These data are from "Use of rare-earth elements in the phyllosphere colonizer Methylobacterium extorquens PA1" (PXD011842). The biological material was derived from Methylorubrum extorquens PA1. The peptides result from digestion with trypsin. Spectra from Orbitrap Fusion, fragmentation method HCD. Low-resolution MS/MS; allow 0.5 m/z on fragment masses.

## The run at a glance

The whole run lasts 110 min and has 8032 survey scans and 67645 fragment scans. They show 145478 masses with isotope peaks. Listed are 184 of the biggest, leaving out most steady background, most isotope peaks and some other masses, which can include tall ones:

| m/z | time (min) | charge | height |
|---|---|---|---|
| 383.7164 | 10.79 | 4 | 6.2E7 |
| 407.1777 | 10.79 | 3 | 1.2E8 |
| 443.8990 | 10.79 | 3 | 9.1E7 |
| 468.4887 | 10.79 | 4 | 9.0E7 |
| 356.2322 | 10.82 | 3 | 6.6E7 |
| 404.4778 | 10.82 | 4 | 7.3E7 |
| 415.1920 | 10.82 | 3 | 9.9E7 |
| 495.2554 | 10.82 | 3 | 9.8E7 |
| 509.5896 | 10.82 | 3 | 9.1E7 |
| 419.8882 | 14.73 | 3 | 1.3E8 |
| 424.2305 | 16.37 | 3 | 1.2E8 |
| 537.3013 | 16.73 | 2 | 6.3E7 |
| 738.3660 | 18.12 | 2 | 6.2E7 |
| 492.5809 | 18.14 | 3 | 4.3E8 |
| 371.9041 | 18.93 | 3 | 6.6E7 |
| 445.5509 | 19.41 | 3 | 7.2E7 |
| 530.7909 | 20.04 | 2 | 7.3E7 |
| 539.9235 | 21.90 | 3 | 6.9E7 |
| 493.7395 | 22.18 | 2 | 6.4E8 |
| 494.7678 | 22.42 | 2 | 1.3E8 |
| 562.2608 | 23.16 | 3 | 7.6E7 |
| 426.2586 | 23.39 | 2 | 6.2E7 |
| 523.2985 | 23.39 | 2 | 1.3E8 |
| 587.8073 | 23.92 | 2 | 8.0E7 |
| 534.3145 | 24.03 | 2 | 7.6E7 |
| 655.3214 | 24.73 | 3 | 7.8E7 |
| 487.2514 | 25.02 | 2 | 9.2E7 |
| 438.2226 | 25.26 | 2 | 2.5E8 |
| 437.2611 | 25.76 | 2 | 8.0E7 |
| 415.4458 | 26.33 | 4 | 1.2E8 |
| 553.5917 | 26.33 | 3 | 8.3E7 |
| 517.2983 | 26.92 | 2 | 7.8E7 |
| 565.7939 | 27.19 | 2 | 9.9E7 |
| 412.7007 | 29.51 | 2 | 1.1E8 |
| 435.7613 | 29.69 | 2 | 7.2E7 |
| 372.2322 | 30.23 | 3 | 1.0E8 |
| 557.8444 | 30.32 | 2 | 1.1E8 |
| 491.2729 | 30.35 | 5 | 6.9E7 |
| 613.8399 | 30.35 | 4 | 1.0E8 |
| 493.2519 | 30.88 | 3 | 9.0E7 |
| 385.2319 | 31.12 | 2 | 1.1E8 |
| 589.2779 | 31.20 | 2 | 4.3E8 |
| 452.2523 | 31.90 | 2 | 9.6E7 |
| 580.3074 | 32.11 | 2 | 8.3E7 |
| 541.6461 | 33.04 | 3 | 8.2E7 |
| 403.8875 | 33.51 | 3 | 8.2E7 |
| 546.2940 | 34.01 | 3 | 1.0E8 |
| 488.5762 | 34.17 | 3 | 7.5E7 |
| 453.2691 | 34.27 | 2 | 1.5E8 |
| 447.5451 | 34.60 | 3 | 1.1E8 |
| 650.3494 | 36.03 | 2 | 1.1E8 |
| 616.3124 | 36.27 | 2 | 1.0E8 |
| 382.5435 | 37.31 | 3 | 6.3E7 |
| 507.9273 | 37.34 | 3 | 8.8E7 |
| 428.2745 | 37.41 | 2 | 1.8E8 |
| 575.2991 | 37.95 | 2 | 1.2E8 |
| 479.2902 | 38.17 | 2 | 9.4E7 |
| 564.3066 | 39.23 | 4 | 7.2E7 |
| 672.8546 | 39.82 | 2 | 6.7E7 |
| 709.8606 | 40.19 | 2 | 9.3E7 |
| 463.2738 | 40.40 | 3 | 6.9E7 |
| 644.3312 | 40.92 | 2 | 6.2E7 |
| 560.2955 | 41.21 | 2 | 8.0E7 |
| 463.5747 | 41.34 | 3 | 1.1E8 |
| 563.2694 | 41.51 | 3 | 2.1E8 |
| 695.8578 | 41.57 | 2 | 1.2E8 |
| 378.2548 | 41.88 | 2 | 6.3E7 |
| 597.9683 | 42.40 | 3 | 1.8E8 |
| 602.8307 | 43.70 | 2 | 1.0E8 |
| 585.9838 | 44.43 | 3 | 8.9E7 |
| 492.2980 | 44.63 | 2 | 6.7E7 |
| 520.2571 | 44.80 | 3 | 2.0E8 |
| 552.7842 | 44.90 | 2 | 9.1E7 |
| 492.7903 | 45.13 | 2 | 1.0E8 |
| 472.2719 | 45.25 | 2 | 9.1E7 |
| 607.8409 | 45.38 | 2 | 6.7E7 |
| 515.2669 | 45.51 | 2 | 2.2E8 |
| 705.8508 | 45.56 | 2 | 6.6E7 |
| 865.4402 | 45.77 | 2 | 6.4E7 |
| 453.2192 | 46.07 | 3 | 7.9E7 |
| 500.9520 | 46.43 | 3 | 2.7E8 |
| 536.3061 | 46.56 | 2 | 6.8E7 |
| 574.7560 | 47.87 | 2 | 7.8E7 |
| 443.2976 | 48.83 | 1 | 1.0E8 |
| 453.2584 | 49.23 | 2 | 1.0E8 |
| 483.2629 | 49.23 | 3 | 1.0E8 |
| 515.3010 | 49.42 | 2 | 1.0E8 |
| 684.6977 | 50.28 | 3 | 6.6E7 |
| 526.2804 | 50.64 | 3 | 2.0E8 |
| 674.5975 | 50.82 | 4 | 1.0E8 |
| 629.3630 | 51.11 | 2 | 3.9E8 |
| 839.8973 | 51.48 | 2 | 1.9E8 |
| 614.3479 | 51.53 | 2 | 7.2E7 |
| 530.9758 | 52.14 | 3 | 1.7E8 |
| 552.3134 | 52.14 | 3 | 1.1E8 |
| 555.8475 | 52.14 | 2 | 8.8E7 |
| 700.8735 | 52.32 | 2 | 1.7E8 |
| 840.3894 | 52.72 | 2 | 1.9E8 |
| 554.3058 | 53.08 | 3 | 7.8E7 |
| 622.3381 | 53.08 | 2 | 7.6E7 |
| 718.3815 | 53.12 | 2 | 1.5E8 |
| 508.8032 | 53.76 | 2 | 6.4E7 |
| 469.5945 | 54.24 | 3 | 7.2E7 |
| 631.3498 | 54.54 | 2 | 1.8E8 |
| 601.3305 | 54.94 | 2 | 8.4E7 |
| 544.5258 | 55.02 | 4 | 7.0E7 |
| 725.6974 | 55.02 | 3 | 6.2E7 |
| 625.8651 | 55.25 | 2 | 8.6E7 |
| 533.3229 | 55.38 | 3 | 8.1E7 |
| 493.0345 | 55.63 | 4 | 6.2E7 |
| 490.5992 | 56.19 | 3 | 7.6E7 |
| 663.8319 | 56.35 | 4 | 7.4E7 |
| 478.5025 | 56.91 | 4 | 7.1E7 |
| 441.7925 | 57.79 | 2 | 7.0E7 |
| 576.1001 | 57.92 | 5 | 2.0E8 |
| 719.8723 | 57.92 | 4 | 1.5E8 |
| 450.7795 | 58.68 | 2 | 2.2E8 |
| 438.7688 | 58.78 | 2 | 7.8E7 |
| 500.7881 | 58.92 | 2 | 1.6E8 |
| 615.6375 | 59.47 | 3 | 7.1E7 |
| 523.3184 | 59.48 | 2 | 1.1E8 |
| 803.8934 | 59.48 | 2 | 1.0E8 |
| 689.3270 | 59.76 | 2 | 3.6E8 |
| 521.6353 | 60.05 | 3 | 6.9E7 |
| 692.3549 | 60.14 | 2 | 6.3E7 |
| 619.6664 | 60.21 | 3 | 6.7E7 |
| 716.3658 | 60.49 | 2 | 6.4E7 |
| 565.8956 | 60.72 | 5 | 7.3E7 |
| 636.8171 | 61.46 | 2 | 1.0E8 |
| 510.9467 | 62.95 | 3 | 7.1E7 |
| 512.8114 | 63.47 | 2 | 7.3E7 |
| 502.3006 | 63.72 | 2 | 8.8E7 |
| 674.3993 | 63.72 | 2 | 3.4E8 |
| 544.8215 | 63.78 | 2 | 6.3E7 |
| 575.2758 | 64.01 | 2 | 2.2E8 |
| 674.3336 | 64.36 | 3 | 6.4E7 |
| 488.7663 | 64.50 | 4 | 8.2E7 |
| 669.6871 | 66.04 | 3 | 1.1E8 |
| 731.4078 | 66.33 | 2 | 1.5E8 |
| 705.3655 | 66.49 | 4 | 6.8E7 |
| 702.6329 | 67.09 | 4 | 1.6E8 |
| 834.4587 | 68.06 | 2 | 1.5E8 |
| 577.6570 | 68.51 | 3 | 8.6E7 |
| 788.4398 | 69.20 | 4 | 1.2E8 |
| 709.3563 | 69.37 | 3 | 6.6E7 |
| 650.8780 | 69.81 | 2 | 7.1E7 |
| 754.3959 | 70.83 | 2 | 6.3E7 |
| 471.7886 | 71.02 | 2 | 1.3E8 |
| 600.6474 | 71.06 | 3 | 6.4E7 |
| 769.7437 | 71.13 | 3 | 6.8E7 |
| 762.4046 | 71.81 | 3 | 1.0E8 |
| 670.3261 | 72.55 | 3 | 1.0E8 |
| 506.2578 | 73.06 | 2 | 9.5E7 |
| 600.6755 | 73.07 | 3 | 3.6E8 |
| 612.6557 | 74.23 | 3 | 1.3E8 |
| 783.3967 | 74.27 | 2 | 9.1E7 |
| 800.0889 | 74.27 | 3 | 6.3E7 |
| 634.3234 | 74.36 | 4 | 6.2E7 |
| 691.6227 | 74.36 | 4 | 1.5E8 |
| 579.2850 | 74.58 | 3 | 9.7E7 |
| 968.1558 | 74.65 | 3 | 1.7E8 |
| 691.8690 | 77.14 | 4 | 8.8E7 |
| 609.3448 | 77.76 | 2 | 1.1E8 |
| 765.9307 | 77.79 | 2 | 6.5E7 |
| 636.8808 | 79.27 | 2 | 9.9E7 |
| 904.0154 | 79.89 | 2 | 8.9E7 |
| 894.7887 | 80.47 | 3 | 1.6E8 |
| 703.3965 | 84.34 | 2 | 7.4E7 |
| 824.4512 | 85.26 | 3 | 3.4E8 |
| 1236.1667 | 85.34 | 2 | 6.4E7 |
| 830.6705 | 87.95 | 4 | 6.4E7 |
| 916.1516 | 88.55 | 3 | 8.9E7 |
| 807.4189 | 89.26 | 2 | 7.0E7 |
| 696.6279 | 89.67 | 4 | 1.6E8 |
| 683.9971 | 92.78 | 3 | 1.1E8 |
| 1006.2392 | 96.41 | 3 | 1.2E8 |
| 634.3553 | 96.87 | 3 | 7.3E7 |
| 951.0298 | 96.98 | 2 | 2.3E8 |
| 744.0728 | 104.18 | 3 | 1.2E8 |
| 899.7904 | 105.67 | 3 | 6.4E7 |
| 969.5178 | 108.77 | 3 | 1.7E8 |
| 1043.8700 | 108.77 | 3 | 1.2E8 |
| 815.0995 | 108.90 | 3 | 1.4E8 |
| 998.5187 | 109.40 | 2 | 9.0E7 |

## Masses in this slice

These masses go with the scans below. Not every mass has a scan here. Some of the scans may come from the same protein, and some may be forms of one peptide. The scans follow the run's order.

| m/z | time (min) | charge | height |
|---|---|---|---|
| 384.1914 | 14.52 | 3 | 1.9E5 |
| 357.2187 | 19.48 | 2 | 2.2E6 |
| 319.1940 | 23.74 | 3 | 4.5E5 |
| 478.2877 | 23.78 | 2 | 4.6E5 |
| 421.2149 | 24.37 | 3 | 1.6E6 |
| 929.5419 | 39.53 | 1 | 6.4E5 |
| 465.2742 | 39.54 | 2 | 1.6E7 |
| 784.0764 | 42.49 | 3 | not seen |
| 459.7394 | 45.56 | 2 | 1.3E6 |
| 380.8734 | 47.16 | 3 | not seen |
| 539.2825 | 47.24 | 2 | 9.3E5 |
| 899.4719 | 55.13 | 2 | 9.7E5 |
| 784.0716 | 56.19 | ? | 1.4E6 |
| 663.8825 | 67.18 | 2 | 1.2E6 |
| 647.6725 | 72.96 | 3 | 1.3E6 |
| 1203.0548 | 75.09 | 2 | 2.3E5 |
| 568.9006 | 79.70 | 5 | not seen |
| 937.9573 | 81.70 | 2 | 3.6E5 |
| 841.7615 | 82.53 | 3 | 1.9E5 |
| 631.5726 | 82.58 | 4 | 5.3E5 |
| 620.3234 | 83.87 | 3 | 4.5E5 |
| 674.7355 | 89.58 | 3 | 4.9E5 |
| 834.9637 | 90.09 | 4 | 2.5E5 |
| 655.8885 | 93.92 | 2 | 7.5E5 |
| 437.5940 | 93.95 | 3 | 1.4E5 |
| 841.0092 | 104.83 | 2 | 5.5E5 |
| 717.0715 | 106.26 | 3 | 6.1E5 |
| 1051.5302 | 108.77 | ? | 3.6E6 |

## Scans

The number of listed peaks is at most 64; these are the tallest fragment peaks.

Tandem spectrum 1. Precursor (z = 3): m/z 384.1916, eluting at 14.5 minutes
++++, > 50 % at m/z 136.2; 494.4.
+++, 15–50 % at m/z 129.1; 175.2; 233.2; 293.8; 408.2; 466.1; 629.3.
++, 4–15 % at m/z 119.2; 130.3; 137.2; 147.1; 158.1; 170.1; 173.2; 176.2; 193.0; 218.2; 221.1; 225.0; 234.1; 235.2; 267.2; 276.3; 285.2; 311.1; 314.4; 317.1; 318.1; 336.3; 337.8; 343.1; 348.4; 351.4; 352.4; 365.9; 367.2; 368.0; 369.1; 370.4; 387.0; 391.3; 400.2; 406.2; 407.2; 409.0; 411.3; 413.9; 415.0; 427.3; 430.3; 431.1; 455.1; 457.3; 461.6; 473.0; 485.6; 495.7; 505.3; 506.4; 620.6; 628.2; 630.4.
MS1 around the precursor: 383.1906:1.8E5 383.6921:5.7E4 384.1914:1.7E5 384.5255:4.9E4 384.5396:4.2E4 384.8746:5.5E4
Peak assignments: 136.2: Imm-Y, 158.1: y1-NH3, 175.2: y1, 221.1: b2, 293.8: y5^2, 317.1: y3, 318.1: b3-H2O, 351.4: y6^2, 408.2: y7^2, 430.3: y4, 466.1: y8^2, 494.4: y9^2
Best hit: YGDNDRLAAR (99%)

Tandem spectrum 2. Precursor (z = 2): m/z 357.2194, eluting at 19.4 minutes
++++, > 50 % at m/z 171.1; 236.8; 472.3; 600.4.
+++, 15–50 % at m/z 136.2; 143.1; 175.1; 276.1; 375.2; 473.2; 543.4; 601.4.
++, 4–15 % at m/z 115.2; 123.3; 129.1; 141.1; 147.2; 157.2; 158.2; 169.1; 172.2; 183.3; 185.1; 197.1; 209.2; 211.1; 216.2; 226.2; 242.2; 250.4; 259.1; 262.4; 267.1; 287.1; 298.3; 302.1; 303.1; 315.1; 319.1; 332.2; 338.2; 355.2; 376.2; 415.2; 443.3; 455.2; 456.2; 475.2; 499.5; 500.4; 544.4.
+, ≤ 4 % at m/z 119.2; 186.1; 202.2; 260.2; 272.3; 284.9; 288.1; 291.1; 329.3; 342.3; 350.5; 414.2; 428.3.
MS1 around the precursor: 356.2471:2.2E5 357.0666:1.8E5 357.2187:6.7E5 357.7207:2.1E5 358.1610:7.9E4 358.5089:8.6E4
Peak assignments: 143.1: a2, 171.1: b2, 175.1: y1, 236.8: y4^2, 242.2: b3, 276.1: y2, 375.2: y3, 376.2: y3 M+1, 472.3: y4, 473.2: y4 M+1, 543.4: y5, 544.4: y5 M+1, 600.4: y6, 601.4: y6 M+1
Best hit: LGAPVTR (99%)

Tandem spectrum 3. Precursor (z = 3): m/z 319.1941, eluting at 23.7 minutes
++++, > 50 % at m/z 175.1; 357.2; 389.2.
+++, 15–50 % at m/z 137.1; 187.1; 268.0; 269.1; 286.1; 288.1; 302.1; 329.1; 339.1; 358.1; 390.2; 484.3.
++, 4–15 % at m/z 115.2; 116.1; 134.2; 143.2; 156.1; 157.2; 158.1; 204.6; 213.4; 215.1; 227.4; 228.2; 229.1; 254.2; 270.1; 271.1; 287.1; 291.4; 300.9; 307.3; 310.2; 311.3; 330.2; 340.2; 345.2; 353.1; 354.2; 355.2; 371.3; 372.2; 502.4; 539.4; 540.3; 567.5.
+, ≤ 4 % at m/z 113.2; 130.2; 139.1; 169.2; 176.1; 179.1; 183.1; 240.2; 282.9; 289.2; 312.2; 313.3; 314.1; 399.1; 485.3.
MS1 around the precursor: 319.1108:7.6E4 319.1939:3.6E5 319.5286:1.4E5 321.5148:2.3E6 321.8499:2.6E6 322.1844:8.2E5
Peak assignments: 158.1: y1-NH3, 175.1: y1, 268.0: b2-H2O, 269.1: b2-NH3, 286.1: b2, 288.1: y2, 329.1: a3, 357.2: b3, 358.1: b3 M+1, 389.2: y3, 390.2: y3 M+1, 484.3: y4-H2O
Best hit: ERAPLTLR (99%)

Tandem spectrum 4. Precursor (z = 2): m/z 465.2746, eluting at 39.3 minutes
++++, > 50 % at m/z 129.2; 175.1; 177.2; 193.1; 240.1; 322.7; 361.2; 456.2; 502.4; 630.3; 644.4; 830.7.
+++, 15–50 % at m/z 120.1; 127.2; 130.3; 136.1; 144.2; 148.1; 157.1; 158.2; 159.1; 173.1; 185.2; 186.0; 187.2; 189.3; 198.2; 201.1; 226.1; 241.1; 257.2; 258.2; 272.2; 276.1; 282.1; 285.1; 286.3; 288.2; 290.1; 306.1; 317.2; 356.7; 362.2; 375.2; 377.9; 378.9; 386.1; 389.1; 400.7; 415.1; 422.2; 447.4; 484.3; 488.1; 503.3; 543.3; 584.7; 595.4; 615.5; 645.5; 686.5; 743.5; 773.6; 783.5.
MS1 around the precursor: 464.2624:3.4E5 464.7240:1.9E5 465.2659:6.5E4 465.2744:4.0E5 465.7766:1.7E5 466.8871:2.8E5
Peak assignments: 129.2: a2, 157.1: b2, 175.1: y1, 226.1: b3-H2O, 272.2: y2-H2O, 290.1: y2, 389.1: y3, 456.2: precursor-H2O^2, 484.3: y4-H2O, 502.4: y4, 503.3: y4 M+1, 615.5: y5, 686.5: y6, 773.6: y7, 830.7: y8
Best hit: VGSALLVDR (99%)

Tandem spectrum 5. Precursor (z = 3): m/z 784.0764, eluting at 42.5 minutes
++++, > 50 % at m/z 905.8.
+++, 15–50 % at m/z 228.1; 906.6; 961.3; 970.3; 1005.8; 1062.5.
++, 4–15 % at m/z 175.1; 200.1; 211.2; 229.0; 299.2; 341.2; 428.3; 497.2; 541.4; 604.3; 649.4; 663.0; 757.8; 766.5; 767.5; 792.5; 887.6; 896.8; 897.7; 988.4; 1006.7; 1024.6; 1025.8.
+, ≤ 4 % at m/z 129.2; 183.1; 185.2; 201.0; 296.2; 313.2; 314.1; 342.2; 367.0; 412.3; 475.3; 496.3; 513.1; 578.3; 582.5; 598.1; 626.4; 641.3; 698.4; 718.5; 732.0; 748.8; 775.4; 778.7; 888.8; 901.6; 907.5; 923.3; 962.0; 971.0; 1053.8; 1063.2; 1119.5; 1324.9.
Peak assignments: 175.1: y1, 200.1: a2, 211.2: b2-NH3, 228.1: b2, 313.2: a3, 341.2: b3, 412.3: b4, 475.3: y4, 541.4: b5, 582.5: b11^2, 604.3: y5, 663.0: y11^2, 698.4: y12^2, 767.5: b7, 792.5: y14^2, 887.6: y8, 888.8: y8 M+1, 905.8: y16^2, 961.3: y17-H2O^2, 970.3: y17^2, 1005.8: y18^2, 1062.5: y19^2, 1324.9: y11
Best hit: LNIAEPESTAHYHGLIEATKR (99%)

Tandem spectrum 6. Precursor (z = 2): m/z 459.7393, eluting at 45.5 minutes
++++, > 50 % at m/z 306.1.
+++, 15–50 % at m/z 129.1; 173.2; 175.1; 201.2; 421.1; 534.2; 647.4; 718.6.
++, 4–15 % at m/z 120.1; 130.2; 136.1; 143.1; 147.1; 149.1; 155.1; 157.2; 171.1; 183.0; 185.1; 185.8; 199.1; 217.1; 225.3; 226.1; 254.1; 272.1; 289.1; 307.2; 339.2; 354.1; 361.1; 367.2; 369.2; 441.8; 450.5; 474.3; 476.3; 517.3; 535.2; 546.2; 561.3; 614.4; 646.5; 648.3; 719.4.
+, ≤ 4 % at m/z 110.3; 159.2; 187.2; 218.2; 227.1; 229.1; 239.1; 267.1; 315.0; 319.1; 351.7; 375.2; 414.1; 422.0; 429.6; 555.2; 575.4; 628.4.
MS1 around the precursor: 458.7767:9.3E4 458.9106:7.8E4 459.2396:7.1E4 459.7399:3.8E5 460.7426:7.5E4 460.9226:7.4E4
Peak assignments: 157.2: y1-H2O, 173.2: a2, 175.1: y1, 183.0: b2-H2O, 201.2: b2, 254.1: b3-H2O, 272.1: b3, 289.1: y2-NH3, 306.1: y2, 367.2: b4-H2O, 421.1: y3, 422.0: y3 M+1, 517.3: y4-NH3, 534.2: y4, 535.2: y4 M+1, 647.4: y5, 648.3: y5 M+1
Best hit: EAALIDMR (99%)

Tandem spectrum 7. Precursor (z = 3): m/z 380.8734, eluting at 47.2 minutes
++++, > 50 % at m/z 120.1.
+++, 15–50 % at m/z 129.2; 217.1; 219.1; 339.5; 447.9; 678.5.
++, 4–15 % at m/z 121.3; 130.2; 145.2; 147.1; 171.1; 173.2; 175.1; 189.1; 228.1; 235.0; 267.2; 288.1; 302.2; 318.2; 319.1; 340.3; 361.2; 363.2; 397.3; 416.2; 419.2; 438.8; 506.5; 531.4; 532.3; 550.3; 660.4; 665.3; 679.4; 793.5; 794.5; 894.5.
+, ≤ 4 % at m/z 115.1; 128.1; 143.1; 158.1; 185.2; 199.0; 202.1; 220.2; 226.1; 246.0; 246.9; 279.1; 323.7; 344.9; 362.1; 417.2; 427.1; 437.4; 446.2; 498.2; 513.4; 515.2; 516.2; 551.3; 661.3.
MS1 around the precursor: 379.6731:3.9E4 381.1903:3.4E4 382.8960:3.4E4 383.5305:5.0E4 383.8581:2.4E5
Peak assignments: 120.1: Imm-F, 129.2: y1-H2O, 147.1: y1, 219.1: a2, 339.5: y5^2, 363.2: b6^2, 397.3: y6^2, 416.2: y3, 417.2: y3 M+1, 447.9: y7^2, 531.4: y4, 678.5: y5, 793.5: y6, 794.5: y6 M+1, 894.5: y7
Best hit: FVTDFDRLK (99%)

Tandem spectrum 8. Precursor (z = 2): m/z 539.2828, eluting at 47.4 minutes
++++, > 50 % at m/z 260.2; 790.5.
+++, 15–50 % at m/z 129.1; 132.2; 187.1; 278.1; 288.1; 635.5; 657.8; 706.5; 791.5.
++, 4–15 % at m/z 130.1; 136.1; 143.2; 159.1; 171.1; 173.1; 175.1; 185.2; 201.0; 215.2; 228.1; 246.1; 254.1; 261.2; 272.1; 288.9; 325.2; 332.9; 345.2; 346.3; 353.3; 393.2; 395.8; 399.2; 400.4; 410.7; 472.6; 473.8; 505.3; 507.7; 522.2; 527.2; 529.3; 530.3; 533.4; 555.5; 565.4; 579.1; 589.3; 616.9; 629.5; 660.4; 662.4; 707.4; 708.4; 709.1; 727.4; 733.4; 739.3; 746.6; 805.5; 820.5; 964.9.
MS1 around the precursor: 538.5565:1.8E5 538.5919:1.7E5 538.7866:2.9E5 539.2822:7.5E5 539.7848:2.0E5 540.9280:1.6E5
Peak assignments: 129.1: y1-H2O, 159.1: Imm-W, 246.1: y2, 260.2: a2, 288.1: b2, 345.2: b3, 395.8: y8^2, 527.2: b5-H2O, 530.3: precursor-H2O^2, 533.4: y5, 662.4: y6, 727.4: b7-H2O, 733.4: y7, 790.5: y8, 791.5: y8 M+1
Best hit: TWGAESLSVK (99%)

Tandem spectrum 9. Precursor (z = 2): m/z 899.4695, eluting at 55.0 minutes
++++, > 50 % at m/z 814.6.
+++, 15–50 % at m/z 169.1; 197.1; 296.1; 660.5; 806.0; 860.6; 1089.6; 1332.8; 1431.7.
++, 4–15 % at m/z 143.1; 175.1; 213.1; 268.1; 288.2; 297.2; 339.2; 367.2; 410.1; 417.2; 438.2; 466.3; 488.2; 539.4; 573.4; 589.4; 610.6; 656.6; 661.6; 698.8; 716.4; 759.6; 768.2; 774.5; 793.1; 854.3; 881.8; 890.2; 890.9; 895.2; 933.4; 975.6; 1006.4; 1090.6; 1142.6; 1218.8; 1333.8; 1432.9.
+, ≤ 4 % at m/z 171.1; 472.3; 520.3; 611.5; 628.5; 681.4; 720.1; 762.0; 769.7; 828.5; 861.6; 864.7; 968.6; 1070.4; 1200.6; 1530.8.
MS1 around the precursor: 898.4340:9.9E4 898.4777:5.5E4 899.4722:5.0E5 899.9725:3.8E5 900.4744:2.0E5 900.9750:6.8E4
Peak assignments: 143.1: a2, 171.1: b2, 175.1: y1, 268.1: b3, 288.2: y2, 339.2: a4, 367.2: b4, 417.2: y3, 438.2: a5, 466.3: b5, 488.2: y4, 589.4: y5, 660.5: y6, 661.6: y6 M+1, 681.4: a7, 716.4: y13^2, 759.6: y7, 814.6: y15^2, 860.6: y8, 861.6: y8 M+1, 975.6: y9, 1089.6: y10, 1090.6: y10 M+1, 1200.6: y11-H2O, 1218.8: y11, 1332.8: y12, 1333.8: y12 M+1, 1431.7: y13, 1432.9: y13 M+1, 1530.8: y14
Best hit: AVPVVNENDTVATAEIR (99%)

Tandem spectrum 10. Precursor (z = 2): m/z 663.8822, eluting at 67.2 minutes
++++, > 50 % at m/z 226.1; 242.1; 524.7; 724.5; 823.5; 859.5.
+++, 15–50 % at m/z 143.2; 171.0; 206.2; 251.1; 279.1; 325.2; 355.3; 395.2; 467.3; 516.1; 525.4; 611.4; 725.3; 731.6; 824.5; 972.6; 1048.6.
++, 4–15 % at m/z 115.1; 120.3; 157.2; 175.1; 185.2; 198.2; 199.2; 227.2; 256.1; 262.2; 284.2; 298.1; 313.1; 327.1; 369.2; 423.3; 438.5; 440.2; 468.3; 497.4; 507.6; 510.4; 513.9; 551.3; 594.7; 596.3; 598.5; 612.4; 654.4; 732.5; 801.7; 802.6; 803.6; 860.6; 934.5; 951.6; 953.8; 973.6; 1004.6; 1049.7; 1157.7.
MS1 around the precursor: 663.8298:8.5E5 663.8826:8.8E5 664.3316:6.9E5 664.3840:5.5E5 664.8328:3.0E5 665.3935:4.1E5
Peak assignments: 143.2: a2, 157.2: y1-H2O, 171.0: b2, 175.1: y1, 242.1: b3, 262.2: y2, 355.3: b4, 497.4: a6, 507.6: b6-H2O, 525.4: b6, 596.3: b7, 731.6: y6, 732.5: y6 M+1, 802.6: y7, 859.5: y8, 860.6: y8 M+1, 972.6: y9, 973.6: y9 M+1
Best hit: AVAILGAPC(cam)LVSR (99%)

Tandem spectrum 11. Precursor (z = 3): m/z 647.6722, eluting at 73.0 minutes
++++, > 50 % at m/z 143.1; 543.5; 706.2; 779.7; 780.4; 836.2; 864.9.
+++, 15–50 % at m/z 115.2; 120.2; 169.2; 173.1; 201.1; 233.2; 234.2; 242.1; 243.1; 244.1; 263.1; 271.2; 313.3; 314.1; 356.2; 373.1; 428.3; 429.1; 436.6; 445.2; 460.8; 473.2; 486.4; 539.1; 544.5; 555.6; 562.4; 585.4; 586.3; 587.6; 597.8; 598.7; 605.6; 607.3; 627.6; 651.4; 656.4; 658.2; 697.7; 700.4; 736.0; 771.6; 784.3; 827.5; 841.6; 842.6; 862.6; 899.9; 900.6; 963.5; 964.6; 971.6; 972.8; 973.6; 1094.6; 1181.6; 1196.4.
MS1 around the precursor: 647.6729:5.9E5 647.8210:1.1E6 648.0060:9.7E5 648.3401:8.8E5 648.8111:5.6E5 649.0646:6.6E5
Peak assignments: 115.2: a2, 120.2: Imm-F, 143.1: b2, 271.2: b4, 373.1: y3, 543.5: y5, 555.6: y10^2, 598.7: y11^2, 656.4: y6, 706.2: y13^2, 779.7: y14^2, 836.2: y15^2, 841.6: y8, 842.6: y8 M+1, 864.9: y16^2, 899.9: y17^2, 972.8: y9, 973.6: y9 M+1
Best hit: AAAGLFDVSHMGQIAVTPR (99%)

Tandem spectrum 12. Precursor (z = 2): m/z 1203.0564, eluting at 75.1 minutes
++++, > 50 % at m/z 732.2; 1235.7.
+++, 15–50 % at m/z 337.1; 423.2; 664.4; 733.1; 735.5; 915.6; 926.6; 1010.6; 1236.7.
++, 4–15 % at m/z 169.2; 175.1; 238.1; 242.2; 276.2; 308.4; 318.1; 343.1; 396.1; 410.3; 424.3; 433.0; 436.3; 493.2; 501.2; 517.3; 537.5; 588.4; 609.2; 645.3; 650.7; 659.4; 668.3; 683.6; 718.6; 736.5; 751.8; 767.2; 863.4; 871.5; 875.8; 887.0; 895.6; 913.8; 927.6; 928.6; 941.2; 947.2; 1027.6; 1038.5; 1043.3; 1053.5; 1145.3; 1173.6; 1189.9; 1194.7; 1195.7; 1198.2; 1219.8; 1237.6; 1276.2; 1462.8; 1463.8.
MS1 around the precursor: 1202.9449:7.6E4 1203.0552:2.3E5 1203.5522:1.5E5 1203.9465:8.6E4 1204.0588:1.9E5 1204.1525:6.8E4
Peak assignments: 175.1: y1, 276.2: y2, 318.1: b3, 423.2: y3, 424.3: y3 M+1, 664.4: y5, 718.6: y6-NH3, 735.5: y6, 736.5: y6 M+1, 863.4: y7, 1010.6: y8, 1235.7: y10, 1236.7: y10 M+1
Best hit: VMSYGSMGGDGQPQFQAQIFTR (90%)

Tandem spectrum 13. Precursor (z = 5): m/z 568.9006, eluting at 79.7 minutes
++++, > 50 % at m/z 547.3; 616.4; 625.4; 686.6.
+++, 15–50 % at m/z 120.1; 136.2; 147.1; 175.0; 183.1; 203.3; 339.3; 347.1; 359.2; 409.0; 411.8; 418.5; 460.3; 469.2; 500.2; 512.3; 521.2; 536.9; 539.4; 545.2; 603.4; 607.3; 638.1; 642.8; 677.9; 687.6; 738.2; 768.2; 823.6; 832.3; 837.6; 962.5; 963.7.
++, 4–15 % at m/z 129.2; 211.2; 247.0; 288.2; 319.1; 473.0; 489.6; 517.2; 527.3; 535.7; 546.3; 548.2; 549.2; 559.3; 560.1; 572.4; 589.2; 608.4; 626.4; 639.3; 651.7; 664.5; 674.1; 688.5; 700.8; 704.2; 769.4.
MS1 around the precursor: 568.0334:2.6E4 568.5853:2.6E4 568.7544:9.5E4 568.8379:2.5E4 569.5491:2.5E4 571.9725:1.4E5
Peak assignments: 120.1: Imm-F, 136.2: Imm-Y, 175.0: y1, 603.4: b6, 625.4: y16^3, 686.6: y12^2, 768.2: y13^2, 832.3: y14^2
Best hit: MVPFAGYAMPLQYPAGLLKEHLHTR (90%)

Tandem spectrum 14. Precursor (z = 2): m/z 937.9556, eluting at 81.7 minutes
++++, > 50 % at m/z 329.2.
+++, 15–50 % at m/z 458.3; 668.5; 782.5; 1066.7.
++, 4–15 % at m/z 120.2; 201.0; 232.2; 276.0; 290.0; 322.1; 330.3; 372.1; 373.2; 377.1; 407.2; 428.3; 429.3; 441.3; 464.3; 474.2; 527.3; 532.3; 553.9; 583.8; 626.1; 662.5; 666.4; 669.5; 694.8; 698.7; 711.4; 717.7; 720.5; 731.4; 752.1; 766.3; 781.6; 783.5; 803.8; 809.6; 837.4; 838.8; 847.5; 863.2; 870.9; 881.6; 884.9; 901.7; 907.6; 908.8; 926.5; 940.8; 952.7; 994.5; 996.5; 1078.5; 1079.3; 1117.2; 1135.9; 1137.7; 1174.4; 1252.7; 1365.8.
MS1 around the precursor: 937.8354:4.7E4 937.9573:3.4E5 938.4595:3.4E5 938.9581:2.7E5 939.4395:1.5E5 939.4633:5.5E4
Peak assignments: 120.2: Imm-F, 232.2: y2, 329.2: y3, 441.3: y4-NH3, 458.3: y4, 668.5: y6, 669.5: y6 M+1, 720.5: b7-H2O, 781.6: a8, 782.5: y7, 783.5: y7 M+1, 881.6: y8, 952.7: y9, 994.5: b10, 1066.7: y10, 1137.7: y11, 1252.7: y12, 1365.8: y13
Best hit: GMSFSLDANAVNPLEPGR (99%)

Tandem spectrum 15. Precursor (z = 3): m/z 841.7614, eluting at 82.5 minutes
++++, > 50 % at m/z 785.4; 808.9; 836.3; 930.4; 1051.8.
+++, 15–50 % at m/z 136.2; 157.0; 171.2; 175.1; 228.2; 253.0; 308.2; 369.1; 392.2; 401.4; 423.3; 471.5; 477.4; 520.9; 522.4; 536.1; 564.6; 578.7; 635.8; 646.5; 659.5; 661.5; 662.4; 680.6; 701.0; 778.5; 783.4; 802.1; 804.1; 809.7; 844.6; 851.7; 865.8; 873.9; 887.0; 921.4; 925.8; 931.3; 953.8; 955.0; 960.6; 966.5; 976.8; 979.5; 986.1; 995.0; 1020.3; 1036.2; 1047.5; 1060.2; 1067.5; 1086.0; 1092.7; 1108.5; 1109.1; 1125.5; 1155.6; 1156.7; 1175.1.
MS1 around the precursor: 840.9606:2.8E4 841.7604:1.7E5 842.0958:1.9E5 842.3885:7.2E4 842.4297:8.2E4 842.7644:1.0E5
Peak assignments: 136.2: Imm-Y, 171.2: b2, 175.1: y1, 308.2: b3, 423.3: b4, 477.4: y9^2, 520.9: y15^3 or y10^2, 536.1: b5, 646.5: y6, 783.4: y7, 785.4: y22^3, 808.9: y16^2, 865.8: y17^2, 930.4: y18^2, 953.8: y9, 1060.2: b21-H2O^2, 1092.7: b11, 1108.5: y21^2, 1125.5: b22^2, 1155.6: y11, 1156.7: y11 M+1, 1175.1: b23^2
Best hit: LGHDIEELGGAYIDSLGHAGMLVR (99%)

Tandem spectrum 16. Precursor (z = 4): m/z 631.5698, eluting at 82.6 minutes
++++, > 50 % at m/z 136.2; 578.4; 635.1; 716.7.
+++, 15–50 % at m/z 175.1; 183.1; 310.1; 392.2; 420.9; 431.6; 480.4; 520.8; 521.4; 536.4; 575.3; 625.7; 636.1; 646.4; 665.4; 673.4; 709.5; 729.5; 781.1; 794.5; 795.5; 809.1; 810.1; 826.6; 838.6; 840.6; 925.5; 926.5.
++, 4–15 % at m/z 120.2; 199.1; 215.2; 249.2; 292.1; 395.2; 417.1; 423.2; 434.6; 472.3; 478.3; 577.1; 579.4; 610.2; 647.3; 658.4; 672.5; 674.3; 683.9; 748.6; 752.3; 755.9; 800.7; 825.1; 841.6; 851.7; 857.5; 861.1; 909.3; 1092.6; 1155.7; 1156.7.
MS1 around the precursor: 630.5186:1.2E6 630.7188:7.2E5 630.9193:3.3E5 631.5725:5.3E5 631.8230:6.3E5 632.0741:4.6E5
The same neutral mass as scan 15, in a different charge state and at about the same time. Recurring here: scan 15's b4, b5, b11, y1, y6, y11 and y16^2.
Peak assignments: 136.2: Imm-Y, 175.1: y1, 392.2: y7^2, 420.9: y8^2, 423.2: b4, 478.3: y13^3, 520.8: y10^2 or y15^3, 536.4: b5, 575.3: y5, 578.4: y11^2, 635.1: y12^2, 646.4: y6, 647.3: y6 M+1, 665.4: b6, 716.7: y13^2, 752.3: y14^2, 794.5: b7, 809.1: y16^2, 840.6: y8, 841.6: y8 M+1, 1092.6: b11, 1155.7: y11
Best hit: LGHDIEELGGAYIDSLGHAGMLVR (99%)

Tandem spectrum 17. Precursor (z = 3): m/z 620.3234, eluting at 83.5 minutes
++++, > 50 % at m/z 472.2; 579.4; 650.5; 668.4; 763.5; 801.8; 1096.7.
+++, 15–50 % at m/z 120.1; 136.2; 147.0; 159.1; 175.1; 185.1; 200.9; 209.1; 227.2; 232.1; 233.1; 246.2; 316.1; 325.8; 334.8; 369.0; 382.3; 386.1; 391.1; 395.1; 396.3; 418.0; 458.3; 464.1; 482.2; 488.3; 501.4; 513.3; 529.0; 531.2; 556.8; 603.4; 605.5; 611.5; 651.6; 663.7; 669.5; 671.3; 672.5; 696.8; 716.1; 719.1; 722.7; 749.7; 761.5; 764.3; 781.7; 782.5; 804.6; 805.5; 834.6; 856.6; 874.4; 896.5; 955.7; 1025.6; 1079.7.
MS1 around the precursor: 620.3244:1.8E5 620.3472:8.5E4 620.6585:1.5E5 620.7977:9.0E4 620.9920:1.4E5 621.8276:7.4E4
Peak assignments: 159.1: Imm-W, 175.1: y1, 209.1: b2, 232.1: y2, 325.8: b6^2, 334.8: y6^2, 369.0: y3, 382.3: b7^2, 395.1: b3, 418.0: b8^2, 482.2: y4 or b9^2, 513.3: y9^2, 579.4: b5, 605.5: y11^2, 650.5: b6, 651.6: b6 M+1, 668.4: y6, 669.5: y6 M+1, 763.5: b7, 781.7: y7, 782.5: y7 M+1, 805.5: b15-H2O^2, 834.6: b8, 896.5: y8, 1025.6: y9, 1096.7: y10
Best hit: HAWLAALAEDIADLHGR (99%)

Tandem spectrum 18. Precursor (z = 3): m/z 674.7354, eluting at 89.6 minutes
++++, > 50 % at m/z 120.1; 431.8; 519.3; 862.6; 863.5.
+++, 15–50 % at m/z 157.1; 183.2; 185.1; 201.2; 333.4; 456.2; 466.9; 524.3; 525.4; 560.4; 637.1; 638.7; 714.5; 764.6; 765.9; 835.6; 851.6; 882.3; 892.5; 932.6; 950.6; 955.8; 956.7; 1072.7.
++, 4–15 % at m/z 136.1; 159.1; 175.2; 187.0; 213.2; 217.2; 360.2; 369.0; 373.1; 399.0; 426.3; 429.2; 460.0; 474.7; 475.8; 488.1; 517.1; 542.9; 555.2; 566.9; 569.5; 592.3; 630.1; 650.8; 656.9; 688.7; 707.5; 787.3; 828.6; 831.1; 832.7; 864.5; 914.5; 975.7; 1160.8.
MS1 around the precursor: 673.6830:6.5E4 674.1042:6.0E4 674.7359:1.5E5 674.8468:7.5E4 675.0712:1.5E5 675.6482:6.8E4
Peak assignments: 120.1: Imm-F, 431.8: y8^2, 519.3: y5, 524.3: b10^2 or a5, 630.1: y12^2, 764.6: b7, 862.6: y8, 932.6: b9-H2O, 950.6: b9, 975.7: y9, 1072.7: y10, 1160.8: b11
Best hit: GQRLPLVVSPLPFVPAGFK (90%)

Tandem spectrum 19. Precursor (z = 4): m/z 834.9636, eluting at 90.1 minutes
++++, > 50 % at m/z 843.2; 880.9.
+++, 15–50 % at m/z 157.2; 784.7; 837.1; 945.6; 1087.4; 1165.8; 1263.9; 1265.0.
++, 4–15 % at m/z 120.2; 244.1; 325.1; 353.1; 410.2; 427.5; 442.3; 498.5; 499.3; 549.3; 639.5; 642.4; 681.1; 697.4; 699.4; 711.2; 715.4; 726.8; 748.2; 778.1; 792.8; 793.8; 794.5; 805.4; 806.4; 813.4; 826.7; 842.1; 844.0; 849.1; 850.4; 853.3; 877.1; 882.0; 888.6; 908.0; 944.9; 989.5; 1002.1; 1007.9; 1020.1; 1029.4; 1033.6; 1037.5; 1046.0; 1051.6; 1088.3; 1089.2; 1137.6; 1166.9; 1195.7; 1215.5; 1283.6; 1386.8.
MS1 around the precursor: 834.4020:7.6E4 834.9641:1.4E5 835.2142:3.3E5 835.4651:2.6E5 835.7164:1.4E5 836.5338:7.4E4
Peak assignments: 120.2: Imm-F, 427.5: b5, 498.5: b6, 499.3: y9^2, 784.7: y7, 793.8: b9-H2O, 843.2: y25^3, 880.9: y17^2 or y26^3, 1007.9: b11, 1037.5: y20^2, 1137.6: y22^2, 1165.8: y23^2, 1195.7: y11-NH3, 1215.5: y24^2, 1263.9: y25^2
Best hit: ALQGGASLLPVGVTAIEGSFAKGDTVLIRGPEGR (90%)

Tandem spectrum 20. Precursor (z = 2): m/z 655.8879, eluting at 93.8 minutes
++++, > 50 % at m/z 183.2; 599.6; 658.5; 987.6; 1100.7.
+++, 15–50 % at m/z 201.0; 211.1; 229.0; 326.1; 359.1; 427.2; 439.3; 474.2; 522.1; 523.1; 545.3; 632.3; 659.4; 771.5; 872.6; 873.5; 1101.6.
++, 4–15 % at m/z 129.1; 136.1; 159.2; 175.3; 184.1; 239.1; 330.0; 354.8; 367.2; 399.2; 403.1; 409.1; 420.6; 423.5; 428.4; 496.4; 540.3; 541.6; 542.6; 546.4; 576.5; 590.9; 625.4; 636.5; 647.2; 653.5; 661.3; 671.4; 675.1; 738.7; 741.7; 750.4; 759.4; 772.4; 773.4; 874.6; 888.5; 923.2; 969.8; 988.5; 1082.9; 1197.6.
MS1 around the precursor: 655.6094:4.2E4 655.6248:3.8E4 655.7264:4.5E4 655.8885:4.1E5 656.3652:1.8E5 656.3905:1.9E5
Peak assignments: 175.3: y1, 183.2: a2, 211.1: b2, 330.0: y6^2, 359.1: y3, 439.3: b4, 474.2: y4, 540.3: b5, 545.3: y5, 546.4: y5 M+1, 599.6: y11^2, 625.4: a6, 647.2: precursor-H2O^2, 653.5: b6, 658.5: y6, 659.4: y6 M+1, 771.5: y7, 772.4: y7 M+1, 872.6: y8, 873.5: y8 M+1, 987.6: y9, 988.5: y9 M+1, 1082.9: y10-H2O, 1100.7: y10, 1101.6: y10 M+1, 1197.6: y11
Best hit: LPLDTILADAIR (99%)

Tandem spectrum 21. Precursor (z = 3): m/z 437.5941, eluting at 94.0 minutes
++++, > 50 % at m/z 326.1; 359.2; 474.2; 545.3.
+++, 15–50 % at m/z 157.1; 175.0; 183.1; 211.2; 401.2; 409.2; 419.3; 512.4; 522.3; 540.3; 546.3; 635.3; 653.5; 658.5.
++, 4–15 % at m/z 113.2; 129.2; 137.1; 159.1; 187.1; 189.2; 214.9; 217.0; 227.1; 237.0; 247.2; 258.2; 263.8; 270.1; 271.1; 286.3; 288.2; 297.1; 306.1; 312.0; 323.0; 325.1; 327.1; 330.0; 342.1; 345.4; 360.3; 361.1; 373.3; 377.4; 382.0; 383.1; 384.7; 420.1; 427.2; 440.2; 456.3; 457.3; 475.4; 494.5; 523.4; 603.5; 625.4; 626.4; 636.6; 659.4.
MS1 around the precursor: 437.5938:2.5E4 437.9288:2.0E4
Same neutral mass as scan 20, in a different charge state and at about the same time. The peaks in common include scan 20's b2, b5, b6, y1, y3, y4, y5 and y6.
Peak assignments: 157.1: y1-H2O, 175.0: y1, 183.1: a2, 211.2: b2, 288.2: y2, 359.2: y3, 360.3: y3 M+1, 419.3: b8^2, 456.3: y4-H2O, 474.2: y4, 475.4: y4 M+1, 494.5: y9^2, 522.3: b5-H2O, 523.4: b5-H2O M+1, 540.3: b5, 545.3: y5, 546.3: y5 M+1, 653.5: b6, 658.5: y6, 659.4: y6 M+1
Best hit: LPLDTILADAIR (99%)

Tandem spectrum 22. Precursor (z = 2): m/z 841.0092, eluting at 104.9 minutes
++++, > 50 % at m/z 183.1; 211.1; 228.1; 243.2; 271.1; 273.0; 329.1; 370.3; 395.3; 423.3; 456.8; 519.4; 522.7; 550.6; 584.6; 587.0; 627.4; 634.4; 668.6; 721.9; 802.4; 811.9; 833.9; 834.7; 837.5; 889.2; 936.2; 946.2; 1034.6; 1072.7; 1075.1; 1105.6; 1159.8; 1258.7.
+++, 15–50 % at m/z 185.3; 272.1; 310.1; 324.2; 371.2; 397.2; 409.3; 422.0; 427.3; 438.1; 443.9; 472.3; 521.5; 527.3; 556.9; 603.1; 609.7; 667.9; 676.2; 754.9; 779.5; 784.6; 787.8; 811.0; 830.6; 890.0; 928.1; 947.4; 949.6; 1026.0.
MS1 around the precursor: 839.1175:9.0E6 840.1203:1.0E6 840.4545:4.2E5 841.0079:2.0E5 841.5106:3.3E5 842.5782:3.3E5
Compared with scan 18, the neutral mass is about 341.18 Da lighter. Recurring here: that scan's y5 and y10. Shifted by that mass: that scan's b7 to 423.3 (b4 here).
Peak assignments: 183.1: a2, 211.1: b2, 324.2: b3, 423.3: b4, 519.4: y5, 784.6: y15^2, 1072.7: y10, 1159.8: y11, 1258.7: y12
Best hit: LPLVVSPLPFVPAGFK (99%)

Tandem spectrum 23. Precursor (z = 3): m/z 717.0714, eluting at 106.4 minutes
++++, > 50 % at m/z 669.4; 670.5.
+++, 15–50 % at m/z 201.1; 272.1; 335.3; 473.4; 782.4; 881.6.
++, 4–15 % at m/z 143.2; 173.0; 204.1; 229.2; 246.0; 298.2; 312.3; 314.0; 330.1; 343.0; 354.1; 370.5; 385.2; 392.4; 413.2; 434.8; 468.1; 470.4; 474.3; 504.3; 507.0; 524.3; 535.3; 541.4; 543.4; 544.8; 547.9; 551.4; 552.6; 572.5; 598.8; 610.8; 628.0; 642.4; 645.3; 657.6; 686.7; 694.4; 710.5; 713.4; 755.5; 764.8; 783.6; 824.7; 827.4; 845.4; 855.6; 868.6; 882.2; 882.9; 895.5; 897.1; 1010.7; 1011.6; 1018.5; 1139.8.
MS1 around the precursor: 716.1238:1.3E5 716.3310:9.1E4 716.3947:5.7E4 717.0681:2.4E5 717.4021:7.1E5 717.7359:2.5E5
Peak assignments: 201.1: b2, 229.2: y2-NH3, 272.1: b3, 335.3: y7^2, 473.4: y5, 535.3: b11^2, 541.4: y11^2, 572.5: y6, 642.4: b7, 669.4: y7, 670.5: y7 M+1, 755.5: b8, 782.4: y8, 783.6: y8 M+1, 868.6: b9, 881.6: y9, 1010.7: y10, 1139.8: b12
Best hit: AEAVAEALLAEAEVLPVGLGAR (90%)

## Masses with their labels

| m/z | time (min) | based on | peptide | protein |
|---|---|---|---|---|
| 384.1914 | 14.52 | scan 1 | YGDNDRLAAR | proB |
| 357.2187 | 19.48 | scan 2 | LGAPVTR | Gamma-glutamyltransferase (A0AAX3WKK1) |
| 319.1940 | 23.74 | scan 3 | ERAPLTLR | Gamma-glutamyltransferase (A0AAX3WKK1) |
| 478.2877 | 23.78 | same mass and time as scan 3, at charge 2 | ERAPLTLR | Gamma-glutamyltransferase (A0AAX3WKK1) |
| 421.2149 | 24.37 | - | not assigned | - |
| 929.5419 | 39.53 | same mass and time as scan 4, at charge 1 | VGSALLVDR | proB |
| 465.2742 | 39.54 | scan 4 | VGSALLVDR | proB |
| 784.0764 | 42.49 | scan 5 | LNIAEPESTAHYHGLIEATKR | Gamma-glutamyltransferase (A0AAX3WKK1) |
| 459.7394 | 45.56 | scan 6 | EAALIDMR | Gamma-glutamyltransferase (A0AAX3WKK1) |
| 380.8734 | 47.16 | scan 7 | FVTDFDRLK | Gamma-glutamyltransferase (A0AAX3WKK1) |
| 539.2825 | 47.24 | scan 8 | TWGAESLSVK | Gamma-glutamyltransferase (A0AAX3WKK1) |
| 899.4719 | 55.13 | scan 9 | AVPVVNENDTVATAEIR | proB |
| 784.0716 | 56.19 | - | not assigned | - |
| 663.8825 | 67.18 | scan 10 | AVAILGAPC(cam)LVSR | gcvT |
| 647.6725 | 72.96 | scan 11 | AAAGLFDVSHMGQIAVTPR | a variant or close relative of gcvT |
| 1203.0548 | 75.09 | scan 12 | VMSYGSMGGDGQPQFQAQIFTR | Gamma-glutamyltransferase (A0AAX3WKK1) |
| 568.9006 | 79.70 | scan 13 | MVPFAGYAMPLQYPAGLLKEHLHTR | gcvT |
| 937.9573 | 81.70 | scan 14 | GMSFSLDANAVNPLEPGR | Gamma-glutamyltransferase (A0AAX3WKK1) |
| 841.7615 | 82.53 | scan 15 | LGHDIEELGGAYIDSLGHAGMLVR | Gamma-glutamyltransferase (A0AAX3WKK1) |
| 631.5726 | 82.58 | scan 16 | LGHDIEELGGAYIDSLGHAGMLVR | Gamma-glutamyltransferase (A0AAX3WKK1) |
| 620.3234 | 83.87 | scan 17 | HAWLAALAEDIADLHGR | proB |
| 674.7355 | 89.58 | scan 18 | GQRLPLVVSPLPFVPAGFK | gcvT |
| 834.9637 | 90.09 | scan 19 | ALQGGASLLPVGVTAIEGSFAKGDTVLIRGPEGR | proB |
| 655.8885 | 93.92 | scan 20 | LPLDTILADAIR | Gamma-glutamyltransferase (A0AAX3WKK1) |
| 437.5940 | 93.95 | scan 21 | LPLDTILADAIR | Gamma-glutamyltransferase (A0AAX3WKK1) |
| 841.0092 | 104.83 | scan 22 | LPLVVSPLPFVPAGFK | gcvT |
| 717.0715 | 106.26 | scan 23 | AEAVAEALLAEAEVLPVGLGAR | gcvT |
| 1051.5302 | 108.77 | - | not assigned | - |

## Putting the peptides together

- Scans 1, 4, 9, 17 and 19: 5 peptides of Glutamate 5-kinase (proB, A0AAX3WBN0, Methylorubrum extorquens). These scans cover residues 19-27, 34-50, 138-164 and 296-329 of its 377 residues.
- Scans 2, 3, 5, 6, 7, 8, 12, 14, 15, 16, 20 and 21: 10 peptides of Gamma-glutamyltransferase (KEC54_05900, A0AAX3WKK1, Methylorubrum extorquens). These scans cover residues 127-138, 220-226, 236-243, 271-291, 299-307, 322-329, 383-400, 418-439, 461-470 and 486-509 of its 531 residues.
- Scans 10, 11, 13, 18, 22 and 23: 6 peptides of aminomethyltransferase (gcvT, A0A2N9AXB7, Methylorubrum extorquens) or of its close relatives.